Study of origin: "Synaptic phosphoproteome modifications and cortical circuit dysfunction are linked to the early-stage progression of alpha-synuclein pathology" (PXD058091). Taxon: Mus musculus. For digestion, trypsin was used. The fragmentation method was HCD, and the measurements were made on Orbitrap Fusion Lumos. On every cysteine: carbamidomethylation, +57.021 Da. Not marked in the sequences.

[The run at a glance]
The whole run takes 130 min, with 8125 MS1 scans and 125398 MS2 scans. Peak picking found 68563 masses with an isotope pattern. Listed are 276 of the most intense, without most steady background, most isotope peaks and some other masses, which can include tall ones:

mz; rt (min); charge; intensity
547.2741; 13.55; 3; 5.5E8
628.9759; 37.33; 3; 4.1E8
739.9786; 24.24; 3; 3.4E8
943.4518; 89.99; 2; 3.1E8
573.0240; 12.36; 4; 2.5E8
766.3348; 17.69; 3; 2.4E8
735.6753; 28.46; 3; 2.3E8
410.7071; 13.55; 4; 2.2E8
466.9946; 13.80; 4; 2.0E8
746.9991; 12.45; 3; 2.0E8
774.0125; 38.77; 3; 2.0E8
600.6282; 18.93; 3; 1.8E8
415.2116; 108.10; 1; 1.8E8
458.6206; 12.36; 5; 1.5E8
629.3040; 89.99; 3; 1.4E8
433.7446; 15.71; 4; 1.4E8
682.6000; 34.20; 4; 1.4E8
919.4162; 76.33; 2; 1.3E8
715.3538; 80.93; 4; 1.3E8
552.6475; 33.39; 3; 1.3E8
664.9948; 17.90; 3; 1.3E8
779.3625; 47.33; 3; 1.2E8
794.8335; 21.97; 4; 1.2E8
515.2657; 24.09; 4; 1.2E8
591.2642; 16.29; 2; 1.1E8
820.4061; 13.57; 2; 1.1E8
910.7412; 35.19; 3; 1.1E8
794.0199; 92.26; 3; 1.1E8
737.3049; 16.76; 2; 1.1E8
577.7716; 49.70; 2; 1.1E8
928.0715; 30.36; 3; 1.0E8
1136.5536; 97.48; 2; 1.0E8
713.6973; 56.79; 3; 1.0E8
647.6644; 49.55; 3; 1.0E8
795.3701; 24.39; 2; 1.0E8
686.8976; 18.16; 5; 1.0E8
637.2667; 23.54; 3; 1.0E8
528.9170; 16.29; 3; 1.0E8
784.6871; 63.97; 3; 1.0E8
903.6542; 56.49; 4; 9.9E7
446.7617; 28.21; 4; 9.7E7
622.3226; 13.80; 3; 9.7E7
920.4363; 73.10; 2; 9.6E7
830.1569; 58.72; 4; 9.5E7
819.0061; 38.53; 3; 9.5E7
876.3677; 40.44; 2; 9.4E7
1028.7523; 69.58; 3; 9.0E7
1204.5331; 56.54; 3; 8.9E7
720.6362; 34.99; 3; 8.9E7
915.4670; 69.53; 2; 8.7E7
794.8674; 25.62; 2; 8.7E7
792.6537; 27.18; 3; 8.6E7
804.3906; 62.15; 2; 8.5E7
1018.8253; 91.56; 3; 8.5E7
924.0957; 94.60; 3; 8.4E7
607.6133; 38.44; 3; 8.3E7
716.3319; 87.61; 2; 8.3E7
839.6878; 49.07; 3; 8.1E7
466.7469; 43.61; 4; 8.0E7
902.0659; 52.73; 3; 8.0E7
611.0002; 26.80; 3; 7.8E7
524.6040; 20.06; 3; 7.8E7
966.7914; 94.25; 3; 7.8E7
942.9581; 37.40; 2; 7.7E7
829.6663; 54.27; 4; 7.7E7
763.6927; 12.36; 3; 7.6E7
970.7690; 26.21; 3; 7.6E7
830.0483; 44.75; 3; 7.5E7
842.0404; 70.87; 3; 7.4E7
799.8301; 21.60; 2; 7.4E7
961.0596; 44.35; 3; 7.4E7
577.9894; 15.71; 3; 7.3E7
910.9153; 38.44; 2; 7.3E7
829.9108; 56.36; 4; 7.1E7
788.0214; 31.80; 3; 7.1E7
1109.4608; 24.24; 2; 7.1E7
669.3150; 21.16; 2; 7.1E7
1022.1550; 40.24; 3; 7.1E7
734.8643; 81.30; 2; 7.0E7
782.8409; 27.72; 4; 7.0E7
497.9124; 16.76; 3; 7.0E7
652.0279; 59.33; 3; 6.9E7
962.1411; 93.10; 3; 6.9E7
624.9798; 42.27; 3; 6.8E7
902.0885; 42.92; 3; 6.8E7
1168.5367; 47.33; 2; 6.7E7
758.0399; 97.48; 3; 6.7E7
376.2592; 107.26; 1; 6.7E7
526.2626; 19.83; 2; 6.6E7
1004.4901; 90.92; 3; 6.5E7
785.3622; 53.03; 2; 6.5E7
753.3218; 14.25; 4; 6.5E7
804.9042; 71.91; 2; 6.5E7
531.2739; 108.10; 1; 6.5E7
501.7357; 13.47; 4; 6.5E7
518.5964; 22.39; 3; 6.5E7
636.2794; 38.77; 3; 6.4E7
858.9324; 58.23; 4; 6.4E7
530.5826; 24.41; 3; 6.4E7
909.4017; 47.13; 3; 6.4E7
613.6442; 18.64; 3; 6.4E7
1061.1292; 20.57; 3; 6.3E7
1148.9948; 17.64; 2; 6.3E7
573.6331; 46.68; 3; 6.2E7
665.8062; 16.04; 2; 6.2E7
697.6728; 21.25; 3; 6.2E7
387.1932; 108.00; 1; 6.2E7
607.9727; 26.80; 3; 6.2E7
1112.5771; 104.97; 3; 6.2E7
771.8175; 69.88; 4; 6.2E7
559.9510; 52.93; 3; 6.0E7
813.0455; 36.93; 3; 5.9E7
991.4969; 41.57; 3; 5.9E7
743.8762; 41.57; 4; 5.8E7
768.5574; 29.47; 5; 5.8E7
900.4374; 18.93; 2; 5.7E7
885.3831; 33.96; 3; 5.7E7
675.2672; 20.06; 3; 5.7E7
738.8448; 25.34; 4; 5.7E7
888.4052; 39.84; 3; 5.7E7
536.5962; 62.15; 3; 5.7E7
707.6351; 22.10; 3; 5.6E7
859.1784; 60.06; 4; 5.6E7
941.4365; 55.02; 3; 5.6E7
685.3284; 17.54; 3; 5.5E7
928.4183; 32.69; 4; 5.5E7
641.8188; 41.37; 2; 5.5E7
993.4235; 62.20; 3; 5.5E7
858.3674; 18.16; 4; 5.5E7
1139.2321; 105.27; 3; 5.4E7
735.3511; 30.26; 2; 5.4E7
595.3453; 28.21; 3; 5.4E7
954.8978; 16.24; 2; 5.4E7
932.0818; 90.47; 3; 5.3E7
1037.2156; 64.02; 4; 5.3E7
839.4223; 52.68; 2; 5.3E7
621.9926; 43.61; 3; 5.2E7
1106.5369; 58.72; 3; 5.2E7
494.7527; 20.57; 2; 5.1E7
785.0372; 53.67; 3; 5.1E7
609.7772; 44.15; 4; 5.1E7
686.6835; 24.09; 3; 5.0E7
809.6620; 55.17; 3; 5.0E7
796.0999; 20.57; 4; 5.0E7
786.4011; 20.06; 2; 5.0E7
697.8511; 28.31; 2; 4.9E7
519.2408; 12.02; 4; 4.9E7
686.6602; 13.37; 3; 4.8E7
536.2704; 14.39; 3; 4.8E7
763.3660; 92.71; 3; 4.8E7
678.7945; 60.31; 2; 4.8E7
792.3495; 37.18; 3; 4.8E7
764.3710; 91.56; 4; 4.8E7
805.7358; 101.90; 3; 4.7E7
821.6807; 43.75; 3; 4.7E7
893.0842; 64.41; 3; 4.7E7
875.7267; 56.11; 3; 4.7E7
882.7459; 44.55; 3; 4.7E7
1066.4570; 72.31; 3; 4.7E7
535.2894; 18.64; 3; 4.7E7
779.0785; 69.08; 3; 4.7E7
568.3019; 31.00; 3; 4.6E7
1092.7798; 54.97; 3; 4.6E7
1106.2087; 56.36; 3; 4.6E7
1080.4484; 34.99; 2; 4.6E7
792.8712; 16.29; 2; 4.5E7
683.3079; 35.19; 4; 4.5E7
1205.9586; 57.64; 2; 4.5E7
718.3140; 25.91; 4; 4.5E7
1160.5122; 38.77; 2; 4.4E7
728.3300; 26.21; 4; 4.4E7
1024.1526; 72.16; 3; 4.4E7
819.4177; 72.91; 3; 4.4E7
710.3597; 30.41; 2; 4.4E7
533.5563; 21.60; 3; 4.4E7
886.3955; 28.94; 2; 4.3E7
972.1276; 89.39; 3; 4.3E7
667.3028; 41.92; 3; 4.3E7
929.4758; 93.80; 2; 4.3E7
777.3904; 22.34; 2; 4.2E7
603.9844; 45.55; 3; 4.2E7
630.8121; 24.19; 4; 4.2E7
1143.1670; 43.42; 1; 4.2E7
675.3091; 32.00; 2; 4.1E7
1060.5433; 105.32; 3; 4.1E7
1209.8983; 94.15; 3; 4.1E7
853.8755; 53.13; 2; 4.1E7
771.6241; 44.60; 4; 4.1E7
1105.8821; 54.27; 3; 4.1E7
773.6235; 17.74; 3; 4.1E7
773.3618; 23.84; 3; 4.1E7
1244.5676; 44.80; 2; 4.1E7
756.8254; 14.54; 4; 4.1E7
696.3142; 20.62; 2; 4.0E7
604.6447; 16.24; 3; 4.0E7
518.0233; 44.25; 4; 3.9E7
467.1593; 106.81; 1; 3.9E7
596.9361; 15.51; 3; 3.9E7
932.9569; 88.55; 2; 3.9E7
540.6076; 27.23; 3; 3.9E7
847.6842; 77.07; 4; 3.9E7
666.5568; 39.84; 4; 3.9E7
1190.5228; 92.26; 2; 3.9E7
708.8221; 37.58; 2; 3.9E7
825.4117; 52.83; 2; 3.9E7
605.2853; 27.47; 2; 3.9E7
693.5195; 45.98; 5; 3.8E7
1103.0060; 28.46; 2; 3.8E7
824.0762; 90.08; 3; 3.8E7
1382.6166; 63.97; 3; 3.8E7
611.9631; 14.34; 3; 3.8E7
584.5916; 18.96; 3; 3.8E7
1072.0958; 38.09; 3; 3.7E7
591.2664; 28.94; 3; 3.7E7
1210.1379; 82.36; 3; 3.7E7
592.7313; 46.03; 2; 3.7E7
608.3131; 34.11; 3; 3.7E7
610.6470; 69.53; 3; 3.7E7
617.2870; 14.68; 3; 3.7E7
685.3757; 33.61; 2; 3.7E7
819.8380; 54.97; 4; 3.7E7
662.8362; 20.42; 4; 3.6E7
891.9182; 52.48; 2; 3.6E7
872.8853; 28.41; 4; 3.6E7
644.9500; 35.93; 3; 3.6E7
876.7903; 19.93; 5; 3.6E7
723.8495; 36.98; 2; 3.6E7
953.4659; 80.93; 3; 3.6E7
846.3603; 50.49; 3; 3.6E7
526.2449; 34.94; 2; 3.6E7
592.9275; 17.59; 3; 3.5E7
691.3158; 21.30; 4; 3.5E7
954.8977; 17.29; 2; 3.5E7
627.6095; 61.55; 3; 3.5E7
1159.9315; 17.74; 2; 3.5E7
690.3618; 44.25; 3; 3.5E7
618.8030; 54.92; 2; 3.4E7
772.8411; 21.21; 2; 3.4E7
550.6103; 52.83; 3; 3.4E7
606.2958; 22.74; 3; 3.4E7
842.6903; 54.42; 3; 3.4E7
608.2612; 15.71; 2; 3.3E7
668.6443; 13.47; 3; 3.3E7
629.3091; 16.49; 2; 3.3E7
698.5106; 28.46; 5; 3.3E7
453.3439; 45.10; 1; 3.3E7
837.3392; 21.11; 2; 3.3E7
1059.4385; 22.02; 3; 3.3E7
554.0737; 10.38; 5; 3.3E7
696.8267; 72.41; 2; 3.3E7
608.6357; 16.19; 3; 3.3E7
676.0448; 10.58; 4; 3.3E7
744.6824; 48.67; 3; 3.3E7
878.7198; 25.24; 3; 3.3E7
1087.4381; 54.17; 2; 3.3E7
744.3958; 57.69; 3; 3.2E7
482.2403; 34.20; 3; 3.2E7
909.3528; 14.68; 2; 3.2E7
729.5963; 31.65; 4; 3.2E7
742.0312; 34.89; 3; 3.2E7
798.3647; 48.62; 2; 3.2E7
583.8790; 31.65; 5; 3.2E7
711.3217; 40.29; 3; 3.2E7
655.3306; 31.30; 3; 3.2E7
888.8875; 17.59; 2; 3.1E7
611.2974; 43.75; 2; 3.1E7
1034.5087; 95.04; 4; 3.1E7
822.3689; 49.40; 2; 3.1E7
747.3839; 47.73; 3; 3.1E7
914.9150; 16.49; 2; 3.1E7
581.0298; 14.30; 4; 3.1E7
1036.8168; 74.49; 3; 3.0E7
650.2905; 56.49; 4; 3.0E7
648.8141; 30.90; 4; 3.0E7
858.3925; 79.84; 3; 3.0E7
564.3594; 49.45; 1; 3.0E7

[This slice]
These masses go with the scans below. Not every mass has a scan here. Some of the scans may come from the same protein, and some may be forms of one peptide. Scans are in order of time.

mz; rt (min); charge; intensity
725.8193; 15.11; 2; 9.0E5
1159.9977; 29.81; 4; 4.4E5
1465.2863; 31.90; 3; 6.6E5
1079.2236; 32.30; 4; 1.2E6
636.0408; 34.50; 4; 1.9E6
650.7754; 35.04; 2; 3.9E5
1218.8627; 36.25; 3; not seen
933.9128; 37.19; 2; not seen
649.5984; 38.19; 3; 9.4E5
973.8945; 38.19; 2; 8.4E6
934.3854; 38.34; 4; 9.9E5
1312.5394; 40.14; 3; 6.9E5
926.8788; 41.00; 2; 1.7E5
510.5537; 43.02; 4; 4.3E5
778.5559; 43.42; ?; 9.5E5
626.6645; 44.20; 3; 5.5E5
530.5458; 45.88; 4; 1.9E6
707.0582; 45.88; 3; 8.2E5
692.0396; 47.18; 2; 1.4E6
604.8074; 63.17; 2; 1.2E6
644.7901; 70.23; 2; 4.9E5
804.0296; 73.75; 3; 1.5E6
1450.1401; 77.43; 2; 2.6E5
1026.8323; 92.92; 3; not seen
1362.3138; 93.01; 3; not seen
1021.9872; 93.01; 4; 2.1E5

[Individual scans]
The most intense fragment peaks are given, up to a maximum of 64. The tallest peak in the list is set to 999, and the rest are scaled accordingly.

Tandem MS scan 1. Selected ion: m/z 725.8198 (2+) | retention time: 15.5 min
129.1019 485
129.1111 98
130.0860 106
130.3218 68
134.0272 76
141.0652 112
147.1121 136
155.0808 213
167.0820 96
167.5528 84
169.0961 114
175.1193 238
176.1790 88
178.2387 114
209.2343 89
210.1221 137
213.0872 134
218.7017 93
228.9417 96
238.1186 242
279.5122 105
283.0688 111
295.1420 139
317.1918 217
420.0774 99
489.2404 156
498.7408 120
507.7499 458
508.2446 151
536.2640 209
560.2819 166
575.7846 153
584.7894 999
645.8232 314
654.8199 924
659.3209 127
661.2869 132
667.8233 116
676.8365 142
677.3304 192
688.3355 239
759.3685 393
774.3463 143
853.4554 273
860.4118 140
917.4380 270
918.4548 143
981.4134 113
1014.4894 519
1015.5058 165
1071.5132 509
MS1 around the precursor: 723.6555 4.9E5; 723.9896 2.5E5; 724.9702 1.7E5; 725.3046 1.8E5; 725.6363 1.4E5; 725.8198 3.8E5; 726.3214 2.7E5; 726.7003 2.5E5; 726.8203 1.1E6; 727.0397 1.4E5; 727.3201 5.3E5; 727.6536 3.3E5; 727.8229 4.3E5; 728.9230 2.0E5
Match: TT[Phospho]PGPGTAQAGDAAR
Conf.: favoured, 75%
Other contenders: T[Phospho]TPGPGTAQAGDAAR [outside chance, 25%]
Too few site-determining ions to place the modification firmly.
Peaks accounted for, taking the likeliest candidate:
584.7894 y13++
1014.4894 y11
1071.5132 y12
507.7499 y11++
759.3685 y8
917.4380 y10
688.3355 y7
175.1193 y1
317.1918 y3
155.0808 int(PG)
536.2640 y12++
560.2819 y6
489.2404 y5
575.7846 y13-H2O++
676.8365 p-H3PO4++
860.4118 y9
498.7408 y11-H2O++
283.0688 b2

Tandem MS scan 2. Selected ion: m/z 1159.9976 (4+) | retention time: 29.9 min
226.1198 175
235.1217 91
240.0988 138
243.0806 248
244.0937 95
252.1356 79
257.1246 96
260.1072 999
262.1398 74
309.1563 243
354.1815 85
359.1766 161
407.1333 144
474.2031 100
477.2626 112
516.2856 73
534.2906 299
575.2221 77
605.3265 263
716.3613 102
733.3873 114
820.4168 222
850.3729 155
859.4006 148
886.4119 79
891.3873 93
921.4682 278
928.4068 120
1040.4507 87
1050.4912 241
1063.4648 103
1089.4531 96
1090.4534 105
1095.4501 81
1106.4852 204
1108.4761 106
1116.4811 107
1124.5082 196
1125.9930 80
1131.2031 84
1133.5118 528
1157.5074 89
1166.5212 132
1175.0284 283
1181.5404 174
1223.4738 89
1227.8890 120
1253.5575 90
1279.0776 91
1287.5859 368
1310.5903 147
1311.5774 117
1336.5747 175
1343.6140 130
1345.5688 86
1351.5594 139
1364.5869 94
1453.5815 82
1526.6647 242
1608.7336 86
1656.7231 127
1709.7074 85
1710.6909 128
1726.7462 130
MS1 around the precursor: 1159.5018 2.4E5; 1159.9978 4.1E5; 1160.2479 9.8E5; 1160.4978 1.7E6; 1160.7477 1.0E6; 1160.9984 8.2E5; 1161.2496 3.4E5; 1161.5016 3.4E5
Match: MQVDQEEPHTEEQQQQPQT[Phospho]PAENKAESEEMETSQAGSKDK
Conf.: secure, 98%
Peaks accounted for:
260.1072 b2
1133.5118 y21++
1287.5859 y24-H3PO4++
534.2906 y5
1175.0284 y22-H3PO4++
921.4682 y9
605.3265 y6
243.0806 b2-NH3
1526.6647 y14
820.4168 y8
1124.5082 y21-H2O++
226.1198 int(QP)
1336.5747 y24++
1181.5404 y11
359.1766 b3
1310.5903 y12
407.1333 int(PQT[Phospho])
1726.7462 y16
733.3873 y7
477.2626 y4
716.3613 y7-NH3
474.2031 b4
257.1246 int(QQ)
244.0937 int(DQ)
891.3873 y24+++
1040.4507 y19-H2O++
1709.7074 b14
1453.5815 b12
575.2221 int(PQT[Phospho]PA)
262.1398 y2

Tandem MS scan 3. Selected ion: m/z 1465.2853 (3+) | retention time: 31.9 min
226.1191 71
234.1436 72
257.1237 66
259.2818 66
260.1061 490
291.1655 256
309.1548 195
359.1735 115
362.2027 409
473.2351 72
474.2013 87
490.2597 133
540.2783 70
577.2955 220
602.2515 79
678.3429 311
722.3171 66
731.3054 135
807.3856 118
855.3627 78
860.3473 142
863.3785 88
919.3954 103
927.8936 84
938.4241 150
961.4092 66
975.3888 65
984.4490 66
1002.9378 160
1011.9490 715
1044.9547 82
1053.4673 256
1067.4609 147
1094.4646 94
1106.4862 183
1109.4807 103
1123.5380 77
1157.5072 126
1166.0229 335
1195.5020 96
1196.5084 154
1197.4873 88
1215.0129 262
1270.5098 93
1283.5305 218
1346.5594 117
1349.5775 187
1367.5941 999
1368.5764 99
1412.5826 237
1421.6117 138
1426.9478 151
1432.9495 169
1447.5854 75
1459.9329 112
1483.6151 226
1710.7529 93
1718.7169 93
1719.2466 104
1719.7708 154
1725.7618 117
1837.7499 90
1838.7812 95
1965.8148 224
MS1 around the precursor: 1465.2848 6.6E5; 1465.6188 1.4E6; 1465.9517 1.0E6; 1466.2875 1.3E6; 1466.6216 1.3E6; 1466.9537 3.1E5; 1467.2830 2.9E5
Compared with scan 2, the neutral mass is about 243.13 Da lighter. Recurring here: scan 2's b2, b3 and b4. Moved by the same mass: that scan's y5 to 291.1655 (y3 here), y6 to 362.2027 (y4 here), y7 to 490.2597 (y5 here), y8 to 577.2955 (y6 here), y9 to 678.3429 (y7 here).
Match: MQVDQEEPHTEEQQQQPQT[Phospho]PAENKAESEEMETSQAGSK
Conf.: secure, 99%
Peaks accounted for:
1011.9490 y19++
260.1061 b2
362.2027 y4
1166.0229 y22-H3PO4++
678.3429 y7
1215.0129 y22++
291.1655 y3
1053.4673 y20-H3PO4++
1412.5826 y13
1483.6151 y14
1965.8148 b16
577.2955 y6
1283.5305 y12
1002.9378 y19-H2O++
1196.5084 y11
938.4241 y9
1067.4609 y10
860.3473 b7
731.3054 b6
490.2597 y5
807.3856 y8
1725.7618 y16
359.1735 b3
1719.2466 y30++
919.3954 b15++
1195.5020 b10
1094.4646 b9
1270.5098 b21++
1837.7499 b15
863.3785 y16++
474.2013 b4
927.8936 y17++
602.2515 b5
855.3627 b14++
1447.5854 b24-NH3++
234.1436 y2
473.2351 y5-NH3
226.1191 int(QP)
540.2783 int(PAENK)
257.1237 int(QQ)

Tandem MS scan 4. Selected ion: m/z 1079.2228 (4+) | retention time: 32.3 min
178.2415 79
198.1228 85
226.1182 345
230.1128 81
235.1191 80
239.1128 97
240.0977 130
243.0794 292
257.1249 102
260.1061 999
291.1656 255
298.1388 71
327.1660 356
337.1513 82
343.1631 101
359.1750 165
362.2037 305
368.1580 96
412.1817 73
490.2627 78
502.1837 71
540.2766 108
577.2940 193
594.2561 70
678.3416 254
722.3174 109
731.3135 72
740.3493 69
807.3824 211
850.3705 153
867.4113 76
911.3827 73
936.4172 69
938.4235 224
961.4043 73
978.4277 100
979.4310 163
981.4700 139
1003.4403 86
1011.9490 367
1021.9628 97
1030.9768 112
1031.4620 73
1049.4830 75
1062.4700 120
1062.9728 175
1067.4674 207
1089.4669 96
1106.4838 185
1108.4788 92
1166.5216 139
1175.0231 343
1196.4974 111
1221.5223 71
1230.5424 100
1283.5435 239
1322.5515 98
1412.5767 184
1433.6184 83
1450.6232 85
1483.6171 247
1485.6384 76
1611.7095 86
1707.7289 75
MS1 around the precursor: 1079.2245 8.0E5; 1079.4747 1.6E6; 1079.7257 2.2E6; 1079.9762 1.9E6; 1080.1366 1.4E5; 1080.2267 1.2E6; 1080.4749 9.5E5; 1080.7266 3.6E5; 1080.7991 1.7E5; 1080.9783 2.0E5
Relative to scan 3, the neutral mass is about 79.97 Da lighter. The peaks in common include scan 3's y8, y9, y10, y11, y12, y13, y14 and y19++. Shifted by that mass, divided by the ion's charge: scan 3's b21++ to 1230.5424, y22++ to 1175.0231.
Match: MQVDQEEPHTEEQQQQPQTPAENKAESEEMETSQAGSK
Conf.: secure, 99%
Peaks accounted for:
260.1061 b2
1011.9490 y19++
327.1660 int(PQT)
226.1182 int(QP)
1175.0231 y22++
362.2037 y4
243.0794 b2-NH3
291.1656 y3
678.3416 y7
1483.6171 y14
1283.5435 y12
938.4235 y9
807.3824 y8
1067.4674 y10
577.2940 y6
1412.5767 y13
1062.9728 y20++ 13C
359.1750 b3
1166.5216 y22-NH3++
1062.4700 y20++
1196.4974 y11
540.2766 int(PAENK)
257.1249 int(QQ)
343.1631 int(QVD)
1230.5424 b21++
239.1128 int(HT)
368.1580 int(HTE)
1611.7095 y15
1003.4403 y19-NH3++
198.1228 int(QP-CO)
230.1128 int(QT)
235.1191 int(PH)
490.2627 y5
1707.7289 y16-H2O
412.1817 int(PAEN)
298.1388 int(PAE)
1221.5223 b21-H2O++

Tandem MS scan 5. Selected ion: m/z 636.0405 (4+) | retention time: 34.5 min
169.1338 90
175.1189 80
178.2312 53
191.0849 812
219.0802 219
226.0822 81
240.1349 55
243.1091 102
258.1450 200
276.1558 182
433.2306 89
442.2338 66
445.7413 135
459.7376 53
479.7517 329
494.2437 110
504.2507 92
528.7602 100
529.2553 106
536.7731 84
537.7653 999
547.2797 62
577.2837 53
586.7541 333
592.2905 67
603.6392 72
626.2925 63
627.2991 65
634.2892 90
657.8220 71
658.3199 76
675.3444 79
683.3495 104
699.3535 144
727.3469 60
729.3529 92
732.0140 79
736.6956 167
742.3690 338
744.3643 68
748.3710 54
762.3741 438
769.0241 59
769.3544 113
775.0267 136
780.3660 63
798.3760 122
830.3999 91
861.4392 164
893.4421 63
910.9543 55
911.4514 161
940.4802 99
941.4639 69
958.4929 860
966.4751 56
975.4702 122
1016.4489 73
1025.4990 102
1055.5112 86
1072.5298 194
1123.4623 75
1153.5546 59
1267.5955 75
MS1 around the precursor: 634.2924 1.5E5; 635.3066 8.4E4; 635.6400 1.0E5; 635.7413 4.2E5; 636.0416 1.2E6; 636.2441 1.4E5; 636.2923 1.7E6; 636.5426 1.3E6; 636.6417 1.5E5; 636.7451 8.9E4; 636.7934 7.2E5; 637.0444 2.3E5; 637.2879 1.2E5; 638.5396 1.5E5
Match: SMESLRQDS[Phospho]LNQNPVSQRDEK
Conf.: uncertain, 50%
Other contenders: SMES[Phospho]LRQDSLNQNPVSQRDEK [uncertain, 45%]
Too few site-determining ions to place the modification firmly.
Peaks accounted for, taking the likeliest candidate:
958.4929 y8
191.0849 a2
762.3741 y6
479.7517 y8++
219.0802 b2
258.1450 y2-H2O
1072.5298 y9
276.1558 y2
861.4392 y7
775.0267 y19+++
683.3495 int(PVSQRD)
243.1091 int(NQ)
940.4802 y8-H2O
1055.5112 y9-NH3
536.7731 y9++
675.3444 y5
732.0140 y18+++
658.3199 y5-NH3
1016.4489 b9-H3PO4
657.8220 y11++
941.4639 y8-NH3
744.3643 y6-H2O
592.2905 y10-NH3++
547.2797 y4

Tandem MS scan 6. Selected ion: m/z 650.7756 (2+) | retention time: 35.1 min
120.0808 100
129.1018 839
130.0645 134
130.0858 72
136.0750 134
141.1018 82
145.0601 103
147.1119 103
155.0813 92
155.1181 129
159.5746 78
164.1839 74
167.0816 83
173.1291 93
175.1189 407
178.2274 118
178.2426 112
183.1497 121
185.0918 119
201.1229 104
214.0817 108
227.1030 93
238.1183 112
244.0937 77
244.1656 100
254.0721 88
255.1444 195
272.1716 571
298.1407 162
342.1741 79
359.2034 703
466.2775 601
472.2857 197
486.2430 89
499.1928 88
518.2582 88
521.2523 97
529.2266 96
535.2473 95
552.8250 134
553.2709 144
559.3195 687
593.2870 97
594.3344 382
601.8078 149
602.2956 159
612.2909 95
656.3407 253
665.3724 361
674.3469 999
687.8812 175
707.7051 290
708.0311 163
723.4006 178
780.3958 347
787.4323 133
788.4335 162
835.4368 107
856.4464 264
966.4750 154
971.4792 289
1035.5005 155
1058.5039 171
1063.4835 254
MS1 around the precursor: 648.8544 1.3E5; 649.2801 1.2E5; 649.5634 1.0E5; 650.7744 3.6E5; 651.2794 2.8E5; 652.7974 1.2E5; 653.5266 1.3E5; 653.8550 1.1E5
Match: GSSDS[Phospho]LDSLSPR
Conf.: secure, 99%
Peaks accounted for:
674.3469 y6
359.2034 y3
559.3195 y5
272.1716 y2
175.1189 y1
971.4792 y9-H3PO4
856.4464 y8-H3PO4
656.3407 y6-H2O
472.2857 y4
255.1444 y2-NH3
1058.5039 y10-H3PO4
787.4323 y7
185.0918 int(SP)
214.0817 b3-H2O
201.1229 int(SL)
145.0601 b2
529.2266 b6-H3PO4
173.1291 int(SL-CO)
486.2430 y9-H3PO4++
167.0816 int(SP-H2O)
342.1741 y3-NH3

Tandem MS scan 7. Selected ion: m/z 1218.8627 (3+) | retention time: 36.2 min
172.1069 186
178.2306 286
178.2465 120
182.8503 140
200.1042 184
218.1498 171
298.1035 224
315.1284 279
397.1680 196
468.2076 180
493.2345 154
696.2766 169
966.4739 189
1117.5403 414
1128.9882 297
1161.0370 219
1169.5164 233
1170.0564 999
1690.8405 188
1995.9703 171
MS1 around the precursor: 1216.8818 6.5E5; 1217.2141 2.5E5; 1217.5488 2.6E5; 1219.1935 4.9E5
Match: QADVADQQTTELPAENGETENQS[Phospho]PASEEEKEAK isolated at M+1
Conf.: uncertain, 45%
Other contenders: QADVADQQTTELPAENGET[Phospho]ENQSPASEEEKEAK isolated at M+1 [outside chance, 5%]; anything else [uncertain, 50%]
Too few site-determining ions to place the modification firmly.
Peaks accounted for, taking the likeliest candidate:
1117.5403 y10
315.1284 b3
1169.5164 b11-H2O
298.1035 b3-NH3
397.1680 b4-NH3
172.1069 a2
200.1042 b2
468.2076 b5-NH3
218.1498 y2

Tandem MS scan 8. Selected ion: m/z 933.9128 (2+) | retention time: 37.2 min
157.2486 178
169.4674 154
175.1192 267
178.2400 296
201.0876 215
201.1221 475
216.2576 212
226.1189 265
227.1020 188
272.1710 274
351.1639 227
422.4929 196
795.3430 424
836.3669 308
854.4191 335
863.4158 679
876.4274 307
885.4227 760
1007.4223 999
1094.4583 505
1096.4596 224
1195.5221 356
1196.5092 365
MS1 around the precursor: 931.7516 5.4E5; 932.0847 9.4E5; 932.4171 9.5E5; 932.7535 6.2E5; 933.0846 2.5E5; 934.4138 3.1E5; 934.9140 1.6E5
Match: DLTGGDLTSPDASASSCGR
Conf.: probable, 90%
Peaks accounted for:
1007.4223 y10
1094.4583 y11
201.1221 a2
795.3430 y8
175.1192 y1

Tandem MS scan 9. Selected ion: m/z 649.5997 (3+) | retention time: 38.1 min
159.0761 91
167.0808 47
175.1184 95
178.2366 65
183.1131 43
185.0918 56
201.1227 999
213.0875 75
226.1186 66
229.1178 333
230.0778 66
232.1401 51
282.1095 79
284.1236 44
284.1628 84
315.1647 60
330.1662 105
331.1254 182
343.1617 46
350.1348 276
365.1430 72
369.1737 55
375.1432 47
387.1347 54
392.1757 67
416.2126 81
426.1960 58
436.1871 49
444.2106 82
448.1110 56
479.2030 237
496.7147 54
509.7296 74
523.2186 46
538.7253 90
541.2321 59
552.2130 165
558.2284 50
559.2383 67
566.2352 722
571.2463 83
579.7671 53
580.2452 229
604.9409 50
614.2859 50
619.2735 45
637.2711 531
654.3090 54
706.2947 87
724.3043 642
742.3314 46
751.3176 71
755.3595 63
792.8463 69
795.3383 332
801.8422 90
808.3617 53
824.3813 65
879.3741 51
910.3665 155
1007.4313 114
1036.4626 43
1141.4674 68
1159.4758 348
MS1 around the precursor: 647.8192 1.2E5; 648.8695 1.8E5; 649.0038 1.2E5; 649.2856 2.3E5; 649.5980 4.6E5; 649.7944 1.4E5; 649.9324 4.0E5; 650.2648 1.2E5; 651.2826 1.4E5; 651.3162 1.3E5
Relative to scan 8, the neutral mass is about 79.97 Da heavier. Recurring here: scan 8's y1, y8 and y10.
Match: DLTGGDLTS[Phospho]PDASASSCGR
Conf.: probable, 95%
Peaks accounted for:
201.1227 a2
566.2352 y5
724.3043 y7
637.2711 y6
229.1178 b2
795.3383 y8
479.2030 y4
331.1254 int(TGGD)
910.3665 y9
1007.4313 y10
330.1662 b3
175.1184 y1
159.0761 int(TG)
538.7253 y11-H3PO4++
706.2947 y7-H2O
444.2106 b5
416.2126 a5
213.0875 int(PD)
392.1757 y3
559.2383 b6
230.0778 int(GGD)
755.3595 b8-H2O
541.2321 b6-H2O
426.1960 b5-H2O
185.0918 int(PD-CO)
369.1737 b4-H2O
654.3090 b7-H2O
232.1401 y2
375.1432 y3-NH3
343.1617 int(GGDL)
284.1236 int(PDA)

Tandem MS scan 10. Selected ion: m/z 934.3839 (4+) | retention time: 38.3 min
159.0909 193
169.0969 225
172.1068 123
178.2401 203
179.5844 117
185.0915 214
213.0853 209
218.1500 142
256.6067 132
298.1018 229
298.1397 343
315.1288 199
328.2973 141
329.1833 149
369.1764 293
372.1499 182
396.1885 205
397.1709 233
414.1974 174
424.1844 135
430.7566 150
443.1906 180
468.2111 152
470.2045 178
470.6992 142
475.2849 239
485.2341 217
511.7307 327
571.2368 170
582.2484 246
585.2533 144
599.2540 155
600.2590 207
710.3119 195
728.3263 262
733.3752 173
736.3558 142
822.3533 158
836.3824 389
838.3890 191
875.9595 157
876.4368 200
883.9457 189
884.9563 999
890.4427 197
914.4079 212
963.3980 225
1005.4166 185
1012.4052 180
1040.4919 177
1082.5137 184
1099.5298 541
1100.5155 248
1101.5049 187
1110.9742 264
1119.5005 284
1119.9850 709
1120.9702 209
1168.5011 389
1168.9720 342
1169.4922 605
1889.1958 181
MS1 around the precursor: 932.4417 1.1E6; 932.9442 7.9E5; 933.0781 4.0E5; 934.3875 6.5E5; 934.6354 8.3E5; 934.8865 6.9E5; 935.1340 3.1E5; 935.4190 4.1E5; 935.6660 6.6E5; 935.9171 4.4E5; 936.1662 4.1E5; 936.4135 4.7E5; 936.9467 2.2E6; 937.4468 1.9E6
Match: QADVADQQT[Phospho]TELPAEN[Deamidated]GETENQSPAS[Phospho]EEEKEAK
Conf.: uncertain, 50%
Other contenders: QADVADQQT[Phospho]TELPAENGETEN[Deamidated]QSPAS[Phospho]EEEKEAK [outside chance, 10%]; QADVADQQTTELPAENGETENQS[Phospho]PAS[Phospho]EEEKEAK isolated at M+1 [outside chance, 10%]; QADVADQQT[Phospho]TELPAENGETENQSPAS[Phospho]EEEKEAK isolated at M+1 [outside chance, 5%]; anything else [outside chance, 25%]
Peaks accounted for, taking the likeliest candidate:
1169.4922 b11-H3PO4
1099.5298 y10-H3PO4
298.1397 int(PAE)
1168.9720 y21-H2O++
728.3263 b7
582.2484 b6-H2O
475.2849 y4
397.1709 b4-NH3
298.1018 b3-NH3
963.3980 y17-NH3++
485.2341 b5
600.2590 b6
396.1885 b4-H2O
315.1288 b3
710.3119 b7-H2O
372.1499 int(DQQ)
443.1906 int(ADQQ)
414.1974 b4
733.3752 y6
599.2540 y10++
468.2111 b5-NH3
329.1833 y3-H2O
218.1500 y2
172.1068 a2

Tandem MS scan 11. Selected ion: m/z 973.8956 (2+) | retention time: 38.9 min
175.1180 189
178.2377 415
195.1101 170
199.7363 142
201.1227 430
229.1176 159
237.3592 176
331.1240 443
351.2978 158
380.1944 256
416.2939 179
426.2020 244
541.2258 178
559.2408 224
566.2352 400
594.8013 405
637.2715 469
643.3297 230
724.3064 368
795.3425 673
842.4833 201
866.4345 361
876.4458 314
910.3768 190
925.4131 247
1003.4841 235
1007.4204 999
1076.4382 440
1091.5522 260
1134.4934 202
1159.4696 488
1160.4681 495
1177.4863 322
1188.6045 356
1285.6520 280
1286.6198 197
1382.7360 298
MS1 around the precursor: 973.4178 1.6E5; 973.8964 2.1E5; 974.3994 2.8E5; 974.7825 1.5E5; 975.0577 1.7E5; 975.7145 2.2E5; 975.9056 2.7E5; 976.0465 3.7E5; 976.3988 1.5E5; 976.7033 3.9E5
Same neutral mass as scan 9, in a different charge state. The peaks in common include scan 9's b6, y1, y5, y6, y7, y8, y9 and y10.
Match: DLTGGDLTS[Phospho]PDASASSCGR
Conf.: secure, 98%
Peaks accounted for:
1007.4204 y10
795.3425 y8
637.2715 y6
331.1240 int(TGGD)
1076.4382 y11-H3PO4
201.1227 a2
566.2352 y5
724.3064 y7
1177.4863 y12-H3PO4
426.2020 b5-H2O
559.2408 b6
910.3768 y9
175.1180 y1
541.2258 b6-H2O
229.1176 b2

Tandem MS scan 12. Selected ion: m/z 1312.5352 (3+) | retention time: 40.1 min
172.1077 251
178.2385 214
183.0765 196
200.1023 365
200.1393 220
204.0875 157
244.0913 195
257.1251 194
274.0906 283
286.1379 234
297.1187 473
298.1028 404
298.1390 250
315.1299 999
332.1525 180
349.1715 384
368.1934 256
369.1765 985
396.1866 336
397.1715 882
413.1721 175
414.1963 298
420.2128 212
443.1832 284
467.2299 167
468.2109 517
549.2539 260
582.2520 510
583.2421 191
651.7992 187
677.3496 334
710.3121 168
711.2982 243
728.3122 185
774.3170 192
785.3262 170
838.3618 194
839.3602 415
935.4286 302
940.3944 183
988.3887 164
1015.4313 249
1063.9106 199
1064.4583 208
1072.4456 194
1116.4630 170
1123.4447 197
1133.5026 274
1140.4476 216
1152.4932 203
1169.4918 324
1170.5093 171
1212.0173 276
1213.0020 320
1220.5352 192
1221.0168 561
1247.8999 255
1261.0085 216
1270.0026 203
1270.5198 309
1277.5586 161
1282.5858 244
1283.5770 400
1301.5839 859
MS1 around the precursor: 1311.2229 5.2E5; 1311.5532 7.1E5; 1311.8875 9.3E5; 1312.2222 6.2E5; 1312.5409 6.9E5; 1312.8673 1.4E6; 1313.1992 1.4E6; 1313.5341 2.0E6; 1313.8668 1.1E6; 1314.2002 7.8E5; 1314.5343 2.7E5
Match: QADVADQQTTELPAENGETENQS[Phospho]PAS[Phospho]EEEKEAKSD
Conf.: probable, 85%
Other contenders: anything else [outside chance, 15%]
Peaks accounted for:
315.1299 b3
397.1715 b4-NH3
1301.5839 y12-H3PO4
468.2109 y8++
582.2520 b6-H2O
297.1187 b3-H2O
839.3602 b8-NH3
298.1028 b3-NH3
1283.5770 b12-NH3
349.1715 y3
200.1023 b2
396.1866 b4-H2O
677.3496 y6
1169.4918 b11-H2O
935.4286 y8
414.1963 b4
1133.5026 y10-H3PO4
549.2539 y5
172.1077 a2
298.1390 int(PAE)
1282.5858 b12-H2O
711.2982 b7-NH3
286.1379 int(ADV)
200.1393 int(AK)
420.2128 y4
1064.4583 y9
1063.9106 y19-H3PO4++
183.0765 b2-NH3
244.0913 int(DQ)
838.3618 b8-H2O
257.1251 int(QQ)
583.2421 b6-NH3
728.3122 b7
940.3944 b9-NH3
1170.5093 b11-NH3
710.3121 b7-H2O
467.2299 b5-H2O

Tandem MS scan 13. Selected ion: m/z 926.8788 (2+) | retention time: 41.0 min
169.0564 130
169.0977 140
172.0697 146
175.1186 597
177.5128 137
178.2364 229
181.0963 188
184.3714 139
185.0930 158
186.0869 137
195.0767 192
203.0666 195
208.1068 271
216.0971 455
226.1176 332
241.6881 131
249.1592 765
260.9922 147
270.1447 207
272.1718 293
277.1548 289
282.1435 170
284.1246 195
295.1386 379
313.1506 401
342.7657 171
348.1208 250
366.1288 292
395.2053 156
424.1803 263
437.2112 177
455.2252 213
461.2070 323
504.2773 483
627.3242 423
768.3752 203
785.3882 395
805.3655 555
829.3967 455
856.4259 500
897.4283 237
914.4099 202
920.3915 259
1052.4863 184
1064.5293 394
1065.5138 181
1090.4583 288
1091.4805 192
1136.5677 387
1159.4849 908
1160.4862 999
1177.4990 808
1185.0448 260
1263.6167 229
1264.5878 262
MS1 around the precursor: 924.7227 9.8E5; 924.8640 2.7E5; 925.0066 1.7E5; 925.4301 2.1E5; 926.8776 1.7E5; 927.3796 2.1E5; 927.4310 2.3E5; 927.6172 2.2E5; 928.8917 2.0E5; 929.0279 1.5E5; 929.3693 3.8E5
Match: LYDSVSS[Phospho]TDGEDSLER
Conf.: uncertain, 60%
Other contenders: LYDSVSST[Phospho]DGEDSLER [outside chance, 20%]; LYDSVS[Phospho]STDGEDSLER [outside chance, 10%]
Too few site-determining ions to place the modification firmly.
Peaks accounted for, taking the likeliest candidate:
1177.4990 y11-H3PO4
249.1592 a2
175.1186 y1
805.3655 y7
504.2773 y4
461.2070 b4-H2O
366.1288 int(YDS)
277.1548 b2
1090.4583 y10-H3PO4
920.3915 y8
348.1208 int(YDS-H2O)

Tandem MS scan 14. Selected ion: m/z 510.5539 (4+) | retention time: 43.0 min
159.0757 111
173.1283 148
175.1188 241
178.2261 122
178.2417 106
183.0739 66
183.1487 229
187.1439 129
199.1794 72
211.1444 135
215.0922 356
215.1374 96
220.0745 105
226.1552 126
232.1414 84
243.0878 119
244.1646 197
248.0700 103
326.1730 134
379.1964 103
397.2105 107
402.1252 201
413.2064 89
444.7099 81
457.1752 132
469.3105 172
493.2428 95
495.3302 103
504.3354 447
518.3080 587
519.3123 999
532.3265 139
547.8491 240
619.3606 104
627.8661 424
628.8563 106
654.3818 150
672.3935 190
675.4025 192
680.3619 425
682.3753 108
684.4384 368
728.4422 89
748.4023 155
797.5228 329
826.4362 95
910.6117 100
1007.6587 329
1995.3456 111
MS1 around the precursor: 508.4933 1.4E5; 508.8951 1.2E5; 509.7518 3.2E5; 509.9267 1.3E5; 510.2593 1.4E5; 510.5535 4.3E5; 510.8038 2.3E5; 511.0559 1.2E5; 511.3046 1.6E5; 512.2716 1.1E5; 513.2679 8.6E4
Match: IKELTSICSPIISKPKPK
Conf.: secure, 99%
Peaks accounted for:
504.3354 y9++
627.8661 y11++
684.4384 y6
797.5228 y7
1007.6587 y9
547.8491 y10++
244.1646 y2
675.4025 y12-H2O++
672.3935 b6
469.3105 y4
654.3818 b6-H2O
226.1552 y2-H2O
619.3606 y11-NH3++
495.3302 y9-H2O++
910.6117 y8

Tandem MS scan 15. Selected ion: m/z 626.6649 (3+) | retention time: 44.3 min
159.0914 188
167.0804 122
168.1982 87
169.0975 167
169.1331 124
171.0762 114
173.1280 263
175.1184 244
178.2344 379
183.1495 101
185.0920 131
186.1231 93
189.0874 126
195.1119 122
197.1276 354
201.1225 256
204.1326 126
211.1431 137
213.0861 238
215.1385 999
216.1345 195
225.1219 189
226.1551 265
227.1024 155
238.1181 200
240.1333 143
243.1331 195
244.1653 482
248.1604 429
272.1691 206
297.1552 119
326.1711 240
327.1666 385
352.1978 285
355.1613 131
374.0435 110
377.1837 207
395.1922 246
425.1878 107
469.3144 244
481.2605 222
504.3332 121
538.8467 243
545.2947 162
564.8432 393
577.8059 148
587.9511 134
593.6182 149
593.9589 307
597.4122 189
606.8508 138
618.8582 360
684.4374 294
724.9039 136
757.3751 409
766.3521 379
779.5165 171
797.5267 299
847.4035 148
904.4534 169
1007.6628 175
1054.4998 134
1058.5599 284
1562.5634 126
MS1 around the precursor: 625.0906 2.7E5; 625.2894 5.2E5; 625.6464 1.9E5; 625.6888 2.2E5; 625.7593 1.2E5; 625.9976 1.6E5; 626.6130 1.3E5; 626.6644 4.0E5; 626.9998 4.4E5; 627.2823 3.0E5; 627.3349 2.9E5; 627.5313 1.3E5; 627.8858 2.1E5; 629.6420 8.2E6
Compared with scan 14, the neutral mass is about 161.21 Da lighter. The peaks in common include scan 14's y2, y4, y6, y7, y9 and y9++.
Match: ELTSICS[Phospho]PIISKPKPK
Conf.: secure, 99%
Peaks accounted for:
215.1385 a2
244.1653 y2
618.8582 y11-H3PO4++
797.5267 y7
684.4374 y6
226.1551 y2-H2O
469.3144 y4
538.8467 y10-H3PO4++
326.1711 b3-H2O
243.1331 b2
597.4122 y5
225.1219 b2-H2O
1007.6628 y9
779.5165 y7-H2O
504.3332 y9++

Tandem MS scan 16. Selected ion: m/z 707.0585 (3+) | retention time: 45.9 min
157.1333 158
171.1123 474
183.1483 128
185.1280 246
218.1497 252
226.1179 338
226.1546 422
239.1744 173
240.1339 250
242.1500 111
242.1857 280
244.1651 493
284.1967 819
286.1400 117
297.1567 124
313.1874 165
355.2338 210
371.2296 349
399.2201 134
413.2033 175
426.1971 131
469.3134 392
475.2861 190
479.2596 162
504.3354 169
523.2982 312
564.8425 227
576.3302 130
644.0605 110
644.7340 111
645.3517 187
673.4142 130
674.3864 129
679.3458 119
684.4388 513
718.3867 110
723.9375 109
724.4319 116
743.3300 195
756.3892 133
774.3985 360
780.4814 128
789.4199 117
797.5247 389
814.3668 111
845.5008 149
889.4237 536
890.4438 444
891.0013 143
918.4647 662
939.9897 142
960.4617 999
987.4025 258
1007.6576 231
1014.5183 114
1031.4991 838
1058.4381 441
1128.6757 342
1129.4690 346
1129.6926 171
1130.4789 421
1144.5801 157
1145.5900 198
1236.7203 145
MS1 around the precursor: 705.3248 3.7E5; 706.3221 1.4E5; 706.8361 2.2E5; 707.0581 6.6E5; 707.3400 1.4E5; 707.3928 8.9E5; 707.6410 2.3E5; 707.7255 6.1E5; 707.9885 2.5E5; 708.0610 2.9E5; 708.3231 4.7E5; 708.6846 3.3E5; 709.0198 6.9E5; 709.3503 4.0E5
Against scan 14, this peptide measures about 79.97 Da heavier. Shared peaks include that scan's y2, y4, y6, y7, y9 and y9++.
Match: IKELTSICS[Phospho]PIISKPKPK
Conf.: probable, 85%
Other contenders: anything else [outside chance, 15%]
Peaks accounted for:
684.4388 y6
244.1651 y2
226.1546 y2-H2O
469.3134 y4
797.5247 y7
371.2296 b3
242.1857 b2
1007.6576 y9
355.2338 y3-NH3
504.3354 y9++
313.1874 int(SKP)
1236.7203 y11-H3PO4
1014.5183 b9-H3PO4

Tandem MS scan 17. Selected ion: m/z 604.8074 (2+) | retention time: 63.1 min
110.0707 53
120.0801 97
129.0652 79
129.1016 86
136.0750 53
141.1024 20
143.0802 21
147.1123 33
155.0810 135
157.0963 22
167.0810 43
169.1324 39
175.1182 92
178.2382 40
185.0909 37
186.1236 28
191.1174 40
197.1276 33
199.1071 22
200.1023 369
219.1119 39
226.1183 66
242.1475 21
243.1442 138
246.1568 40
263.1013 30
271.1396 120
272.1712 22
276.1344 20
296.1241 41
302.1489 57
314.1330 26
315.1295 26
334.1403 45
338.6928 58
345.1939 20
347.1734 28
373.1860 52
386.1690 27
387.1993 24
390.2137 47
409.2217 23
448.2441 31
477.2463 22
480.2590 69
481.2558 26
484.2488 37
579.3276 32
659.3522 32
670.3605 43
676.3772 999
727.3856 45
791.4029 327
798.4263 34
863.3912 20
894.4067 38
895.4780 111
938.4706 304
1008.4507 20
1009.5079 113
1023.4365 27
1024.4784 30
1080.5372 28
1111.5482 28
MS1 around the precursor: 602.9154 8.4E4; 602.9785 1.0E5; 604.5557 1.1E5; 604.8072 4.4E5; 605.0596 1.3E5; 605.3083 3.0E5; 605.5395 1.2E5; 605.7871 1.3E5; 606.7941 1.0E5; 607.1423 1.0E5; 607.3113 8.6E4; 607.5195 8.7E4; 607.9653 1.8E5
Match: AGAAFDPVSFAR
Conf.: secure, 99%
Peaks accounted for:
676.3772 y6
200.1023 b3
791.4029 y7
938.4706 y8
243.1442 a4
271.1396 b4
1009.5079 y9
120.0801 F immonium
175.1182 y1
129.0652 b2
480.2590 y4
338.6928 y6++
334.1403 int(AFD)
191.1174 int(AF-CO)
246.1568 y2
219.1119 int(AF)
169.1324 int(PV-CO)
197.1276 int(PV)
579.3276 y5
659.3522 y6-NH3
263.1013 int(FD)
347.1734 int(GAAF)
1080.5372 y10
387.1993 y7-H2O++
143.0802 int(AA)

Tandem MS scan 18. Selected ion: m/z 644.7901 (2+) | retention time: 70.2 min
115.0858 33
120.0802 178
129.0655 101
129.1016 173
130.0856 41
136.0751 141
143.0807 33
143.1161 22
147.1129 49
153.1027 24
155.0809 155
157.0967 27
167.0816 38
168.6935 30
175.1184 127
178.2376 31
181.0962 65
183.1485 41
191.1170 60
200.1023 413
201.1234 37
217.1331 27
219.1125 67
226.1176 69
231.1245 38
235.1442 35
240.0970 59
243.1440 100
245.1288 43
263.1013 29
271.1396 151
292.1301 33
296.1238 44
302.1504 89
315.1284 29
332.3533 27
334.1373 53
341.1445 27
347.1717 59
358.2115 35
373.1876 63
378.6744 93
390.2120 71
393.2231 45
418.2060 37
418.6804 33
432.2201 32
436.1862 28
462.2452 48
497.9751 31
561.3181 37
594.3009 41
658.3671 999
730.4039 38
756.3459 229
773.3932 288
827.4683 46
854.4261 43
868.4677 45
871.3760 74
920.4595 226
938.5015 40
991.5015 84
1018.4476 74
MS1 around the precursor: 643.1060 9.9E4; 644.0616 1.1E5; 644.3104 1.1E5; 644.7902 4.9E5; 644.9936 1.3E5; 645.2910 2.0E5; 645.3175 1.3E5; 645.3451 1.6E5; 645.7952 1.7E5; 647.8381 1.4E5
Against scan 17, the neutral mass is about 79.97 Da heavier. Recurring here: that scan's b2, b3, b4 and y1. Moved by the same mass, divided by the ion's charge: scan 17's y6 to 756.3459, y6++ to 378.6744, y7 to 871.3760.
Match: AGAAFDPVS[Phospho]FAR
Conf.: secure, 99%
Peaks accounted for:
658.3671 y6-H3PO4
200.1023 b3
773.3932 y7-H3PO4
756.3459 y6
920.4595 y8-H3PO4
120.0802 F immonium
271.1396 b4
175.1184 y1
129.0655 b2
243.1440 a4
378.6744 y6++
991.5015 y9-H3PO4
871.3760 y7
390.2120 a5
219.1125 int(AF)
191.1170 int(AF-CO)
347.1717 int(GAAF)
334.1373 int(AFD)
462.2452 y4-H3PO4
393.2231 y3
561.3181 y5-H3PO4
418.2060 b5
115.0858 int(AA-CO)
143.0807 int(AA)
263.1013 int(FD)
436.1862 y7++

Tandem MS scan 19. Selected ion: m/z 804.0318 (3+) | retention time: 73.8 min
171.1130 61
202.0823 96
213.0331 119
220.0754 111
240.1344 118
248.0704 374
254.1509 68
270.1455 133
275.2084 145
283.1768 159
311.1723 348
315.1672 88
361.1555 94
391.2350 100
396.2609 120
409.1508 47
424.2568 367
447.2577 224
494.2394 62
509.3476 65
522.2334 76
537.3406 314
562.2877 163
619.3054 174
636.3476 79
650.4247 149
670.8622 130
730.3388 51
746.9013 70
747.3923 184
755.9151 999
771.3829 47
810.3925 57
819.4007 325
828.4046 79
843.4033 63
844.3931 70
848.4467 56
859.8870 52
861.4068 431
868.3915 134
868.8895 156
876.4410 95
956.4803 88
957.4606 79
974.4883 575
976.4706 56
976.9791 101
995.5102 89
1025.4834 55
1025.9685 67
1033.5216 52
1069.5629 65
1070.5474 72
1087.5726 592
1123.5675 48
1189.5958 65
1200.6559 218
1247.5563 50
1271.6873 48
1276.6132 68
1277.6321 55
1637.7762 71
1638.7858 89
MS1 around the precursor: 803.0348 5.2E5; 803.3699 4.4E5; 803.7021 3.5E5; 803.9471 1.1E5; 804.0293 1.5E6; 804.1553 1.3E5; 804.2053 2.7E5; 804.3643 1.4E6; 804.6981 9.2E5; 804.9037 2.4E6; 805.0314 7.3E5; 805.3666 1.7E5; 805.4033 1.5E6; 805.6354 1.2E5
Match: SCLSNLPTYSGHFTMRS[Phospho]PFK
Conf.: probable, 85%
Other contenders: anything else [outside chance, 15%]
Peaks accounted for:
248.0704 b2
819.4007 y14-H3PO4++
747.3923 y6-H3PO4
868.8895 y14++ 13C
868.3915 y14++
220.0754 a2
391.2350 y3
361.1555 b3
995.5102 y8-H3PO4
1189.5958 y10-H3PO4
848.4467 y7-H3PO4

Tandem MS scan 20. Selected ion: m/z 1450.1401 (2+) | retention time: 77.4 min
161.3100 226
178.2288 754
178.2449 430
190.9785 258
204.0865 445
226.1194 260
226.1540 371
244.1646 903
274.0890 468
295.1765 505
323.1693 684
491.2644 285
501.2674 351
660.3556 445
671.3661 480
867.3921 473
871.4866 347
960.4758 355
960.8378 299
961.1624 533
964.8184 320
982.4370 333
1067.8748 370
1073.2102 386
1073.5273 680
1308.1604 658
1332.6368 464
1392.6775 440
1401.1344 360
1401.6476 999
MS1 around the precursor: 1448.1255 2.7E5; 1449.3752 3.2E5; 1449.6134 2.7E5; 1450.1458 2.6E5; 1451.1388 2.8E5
Match: KNFTFNDDFS[Phospho]PSSTSSADLSGLGAEPK
Conf.: outside chance, 25%
Other contenders: KNFTFNDDFSPSSTSS[Phospho]ADLSGLGAEPK [outside chance, 15%]; KNFTFNDDFSPSSTS[Phospho]SADLSGLGAEPK [outside chance, 15%]; KNFTFNDDFSPSS[Phospho]TSSADLSGLGAEPK [outside chance, 10%]; anything else [outside chance, 35%]
Too few site-determining ions to place the modification firmly.
Peaks accounted for, taking the likeliest candidate:
1401.6476 p-H3PO4++ 13C
244.1646 y2
671.3661 y7
867.3921 b7
226.1540 y2-H2O
1401.1344 p-H3PO4++
501.2674 y5
871.4866 y9
982.4370 b8
491.2644 b4
226.1194 b2-NH3

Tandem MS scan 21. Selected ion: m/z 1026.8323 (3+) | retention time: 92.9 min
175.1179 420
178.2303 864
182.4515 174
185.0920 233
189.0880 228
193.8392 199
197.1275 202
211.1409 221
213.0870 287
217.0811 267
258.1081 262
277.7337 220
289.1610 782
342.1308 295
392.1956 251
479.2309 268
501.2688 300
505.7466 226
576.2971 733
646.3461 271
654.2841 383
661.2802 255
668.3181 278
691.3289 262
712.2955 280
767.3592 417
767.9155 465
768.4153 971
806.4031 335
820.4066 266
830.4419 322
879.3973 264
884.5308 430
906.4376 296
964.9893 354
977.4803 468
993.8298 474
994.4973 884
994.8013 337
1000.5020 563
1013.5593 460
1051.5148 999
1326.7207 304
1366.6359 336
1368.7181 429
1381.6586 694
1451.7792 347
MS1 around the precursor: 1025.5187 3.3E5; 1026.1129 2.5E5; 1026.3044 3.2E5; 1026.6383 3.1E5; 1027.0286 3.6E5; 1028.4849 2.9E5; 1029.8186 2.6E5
Match: AADFIQRGS[Phospho]LIVDMVSDKGNLIYSDNR isolated at M+1
Conf.: probable, 90%
Peaks accounted for:
1051.5148 y9
994.4973 y8
289.1610 y2
1381.6586 y12
993.8298 p-H3PO4+++
977.4803 y8-NH3
1368.7181 b13-H3PO4
175.1179 y1
767.3592 y6
654.2841 y5
964.9893 b18-H3PO4++
806.4031 y14++
691.3289 y12++
258.1081 b3

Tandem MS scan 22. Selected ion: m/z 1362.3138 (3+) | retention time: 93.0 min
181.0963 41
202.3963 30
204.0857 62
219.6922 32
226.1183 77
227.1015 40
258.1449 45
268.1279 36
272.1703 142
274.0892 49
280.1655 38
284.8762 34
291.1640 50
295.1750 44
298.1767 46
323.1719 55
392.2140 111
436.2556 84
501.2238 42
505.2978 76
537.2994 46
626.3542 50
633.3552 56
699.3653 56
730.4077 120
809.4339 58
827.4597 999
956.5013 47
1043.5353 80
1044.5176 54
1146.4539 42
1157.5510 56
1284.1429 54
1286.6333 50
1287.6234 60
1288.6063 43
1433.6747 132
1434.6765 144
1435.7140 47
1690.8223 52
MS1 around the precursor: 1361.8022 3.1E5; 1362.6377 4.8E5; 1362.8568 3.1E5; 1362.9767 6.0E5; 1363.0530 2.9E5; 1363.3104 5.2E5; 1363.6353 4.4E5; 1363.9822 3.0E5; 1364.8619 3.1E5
Match: GSSDSLDSLSPRTEAVS[Phospho]PTVSQLSAVFENSEPPGALTSGK
Conf.: uncertain, 40%
Other contenders: GSSDSLDSLS[Phospho]PRTEAVSPTVSQLSAVFENSEPPGALTSGK [outside chance, 15%]; GSSDSLDSLSPRTEAVSPTVS[Phospho]QLSAVFENSEPPGALTSGK [outside chance, 10%]; GSSDSLDS[Phospho]LSPRTEAVSPTVSQLSAVFENSEPPGALTSGK [outside chance, 5%]; anything else [outside chance, 30%]
Too few site-determining ions to place the modification firmly.
Peaks accounted for, taking the likeliest candidate:
827.4597 y9
1434.6765 y14 13C
1433.6747 y14
730.4077 y8
392.2140 y4
436.2556 int(PPGAL)
1043.5353 y11
226.1183 int(PGA)
505.2978 y5
633.3552 y7
323.1719 int(PPGA)
1690.8223 y17
291.1640 y3
956.5013 y10
537.2994 int(PPGALT)
298.1767 int(LSP)
258.1449 int(SAV)
227.1015 int(EP)
280.1655 int(LSP-H2O)

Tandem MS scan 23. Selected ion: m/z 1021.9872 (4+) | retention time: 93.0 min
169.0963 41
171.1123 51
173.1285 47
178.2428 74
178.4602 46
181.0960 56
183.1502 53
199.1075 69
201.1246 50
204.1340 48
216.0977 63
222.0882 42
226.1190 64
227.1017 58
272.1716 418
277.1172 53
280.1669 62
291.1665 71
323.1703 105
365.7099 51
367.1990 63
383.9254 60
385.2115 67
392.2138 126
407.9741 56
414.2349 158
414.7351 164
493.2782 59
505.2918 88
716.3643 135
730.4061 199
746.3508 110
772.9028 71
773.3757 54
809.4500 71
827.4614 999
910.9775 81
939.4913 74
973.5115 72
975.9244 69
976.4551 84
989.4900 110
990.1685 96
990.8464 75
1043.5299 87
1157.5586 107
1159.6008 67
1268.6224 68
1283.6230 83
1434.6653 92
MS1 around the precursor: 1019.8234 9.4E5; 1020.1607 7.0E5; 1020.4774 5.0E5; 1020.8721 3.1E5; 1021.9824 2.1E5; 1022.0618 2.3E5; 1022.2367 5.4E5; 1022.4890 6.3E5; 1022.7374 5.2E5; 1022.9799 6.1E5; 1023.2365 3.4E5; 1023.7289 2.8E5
Match: GSSDSLDSLSPRTEAVS[Phospho]PTVSQLSAVFENSEPPGALTSGK
Conf.: outside chance, 15%
Other contenders: GSSDSLDSLS[Phospho]PRTEAVSPTVSQLSAVFENSEPPGALTSGK [outside chance, 15%]; anything else [favoured, 70%]
Too few site-determining ions to place the modification firmly.
Peaks accounted for, taking the likeliest candidate:
827.4614 y9
730.4061 y8
414.7351 y9++ 13C
414.2349 y9++
392.2138 y4
323.1703 int(PPGA)
505.2918 y5
1043.5299 y11
939.4913 y10-NH3
809.4500 y9-H2O
291.1665 y3
199.1075 int(PT)
975.9244 b19-NH3++
1268.6224 y13-H2O
226.1190 int(PGA)
216.0977 int(SQ)
227.1017 int(EP)
181.0960 int(PT-H2O)
277.1172 int(FE)
171.1123 int(AV)
365.7099 y8++
201.1246 int(SL)
204.1340 y2
173.1285 int(SL-CO)

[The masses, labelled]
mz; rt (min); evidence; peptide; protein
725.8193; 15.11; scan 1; TT[Phospho]PGPGTAQAGDAAR (site uncertain); Syngr3
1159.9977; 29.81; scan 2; MQVDQEEPHTEEQQQQPQT[Phospho]PAENKAESEEMETSQAGSKDK; Hspa4
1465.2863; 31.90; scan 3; MQVDQEEPHTEEQQQQPQT[Phospho]PAENKAESEEMETSQAGSK; Hspa4
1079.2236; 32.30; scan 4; MQVDQEEPHTEEQQQQPQTPAENKAESEEMETSQAGSK; Hspa4
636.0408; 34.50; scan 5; SMESLRQDS[Phospho]LNQNPVSQRDEK (site uncertain); Grin2a
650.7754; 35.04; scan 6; GSSDS[Phospho]LDSLSPR; Ppp1r9a
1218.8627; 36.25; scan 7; QADVADQQTTELPAENGETENQS[Phospho]PASEEEKEAK isolated at M+1 (only a guess); Hmgn1, if the peptide is right
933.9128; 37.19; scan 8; DLTGGDLTSPDASASSCGR; Ppp1r9a
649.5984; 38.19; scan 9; DLTGGDLTS[Phospho]PDASASSCGR; Ppp1r9a
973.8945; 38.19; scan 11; DLTGGDLTS[Phospho]PDASASSCGR; Ppp1r9a
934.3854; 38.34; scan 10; QADVADQQT[Phospho]TELPAEN[Deamidated]GETENQSPAS[Phospho]EEEKEAK (only a guess); Hmgn1, if the peptide is right
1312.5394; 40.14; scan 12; QADVADQQTTELPAENGETENQS[Phospho]PAS[Phospho]EEEKEAKSD; Hmgn1
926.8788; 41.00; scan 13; LYDSVSS[Phospho]TDGEDSLER (site uncertain); Ppp1r9a
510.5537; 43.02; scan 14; IKELTSICSPIISKPKPK; Hspa4
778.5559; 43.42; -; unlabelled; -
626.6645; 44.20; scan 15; ELTSICS[Phospho]PIISKPKPK; Hspa4
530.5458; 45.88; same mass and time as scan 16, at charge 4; IKELTSICS[Phospho]PIISKPKPK; Hspa4
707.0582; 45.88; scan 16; IKELTSICS[Phospho]PIISKPKPK; Hspa4
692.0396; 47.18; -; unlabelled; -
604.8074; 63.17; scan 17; AGAAFDPVSFAR; Syngr3
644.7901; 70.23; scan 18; AGAAFDPVS[Phospho]FAR; Syngr3
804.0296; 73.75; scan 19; SCLSNLPTYSGHFTMRS[Phospho]PFK; Grin2a
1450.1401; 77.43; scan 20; KNFTFNDDFS[Phospho]PSSTSSADLSGLGAEPK (only a guess); Ppp1r9a, if the peptide is right
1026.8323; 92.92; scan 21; AADFIQRGS[Phospho]LIVDMVSDKGNLIYSDNR isolated at M+1; Grin2a
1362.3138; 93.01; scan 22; GSSDSLDSLSPRTEAVS[Phospho]PTVSQLSAVFENSEPPGALTSGK (only a guess); Ppp1r9a, if the peptide is right
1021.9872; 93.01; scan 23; GSSDSLDSLSPRTEAVS[Phospho]PTVSQLSAVFENSEPPGALTSGK (only a guess); Ppp1r9a, if the peptide is right

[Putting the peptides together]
- Scans 1, 17 and 18: 2 peptides of Synaptogyrin-3 (Syngr3, Q8R191). These scans cover residues 11-22 and 133-147 of its 229 residues.
- Scans 2, 3, 4, 14, 15 and 16: 4 peptides of Heat shock 70 kDa protein 4 (Hspa4, Q61316). These scans cover residues 522-561 and 773-790 of its 841 residues.
- Scans 5, 19 and 21: 3 peptides of Glutamate receptor ionotropic, NMDA 2A (Grin2a, P35436). These scans cover residues 921-947, 1017-1037 and 1216-1235 of its 1464 residues.
- Scans 6, 8, 9, 11 and 13: 3 peptides of Neurabin-1 (Ppp1r9a, Q7TN74). These scans cover residues 183-194, 364-382 and 904-919 of its 1095 residues. Scans 20, 22 and 23 may belong here too.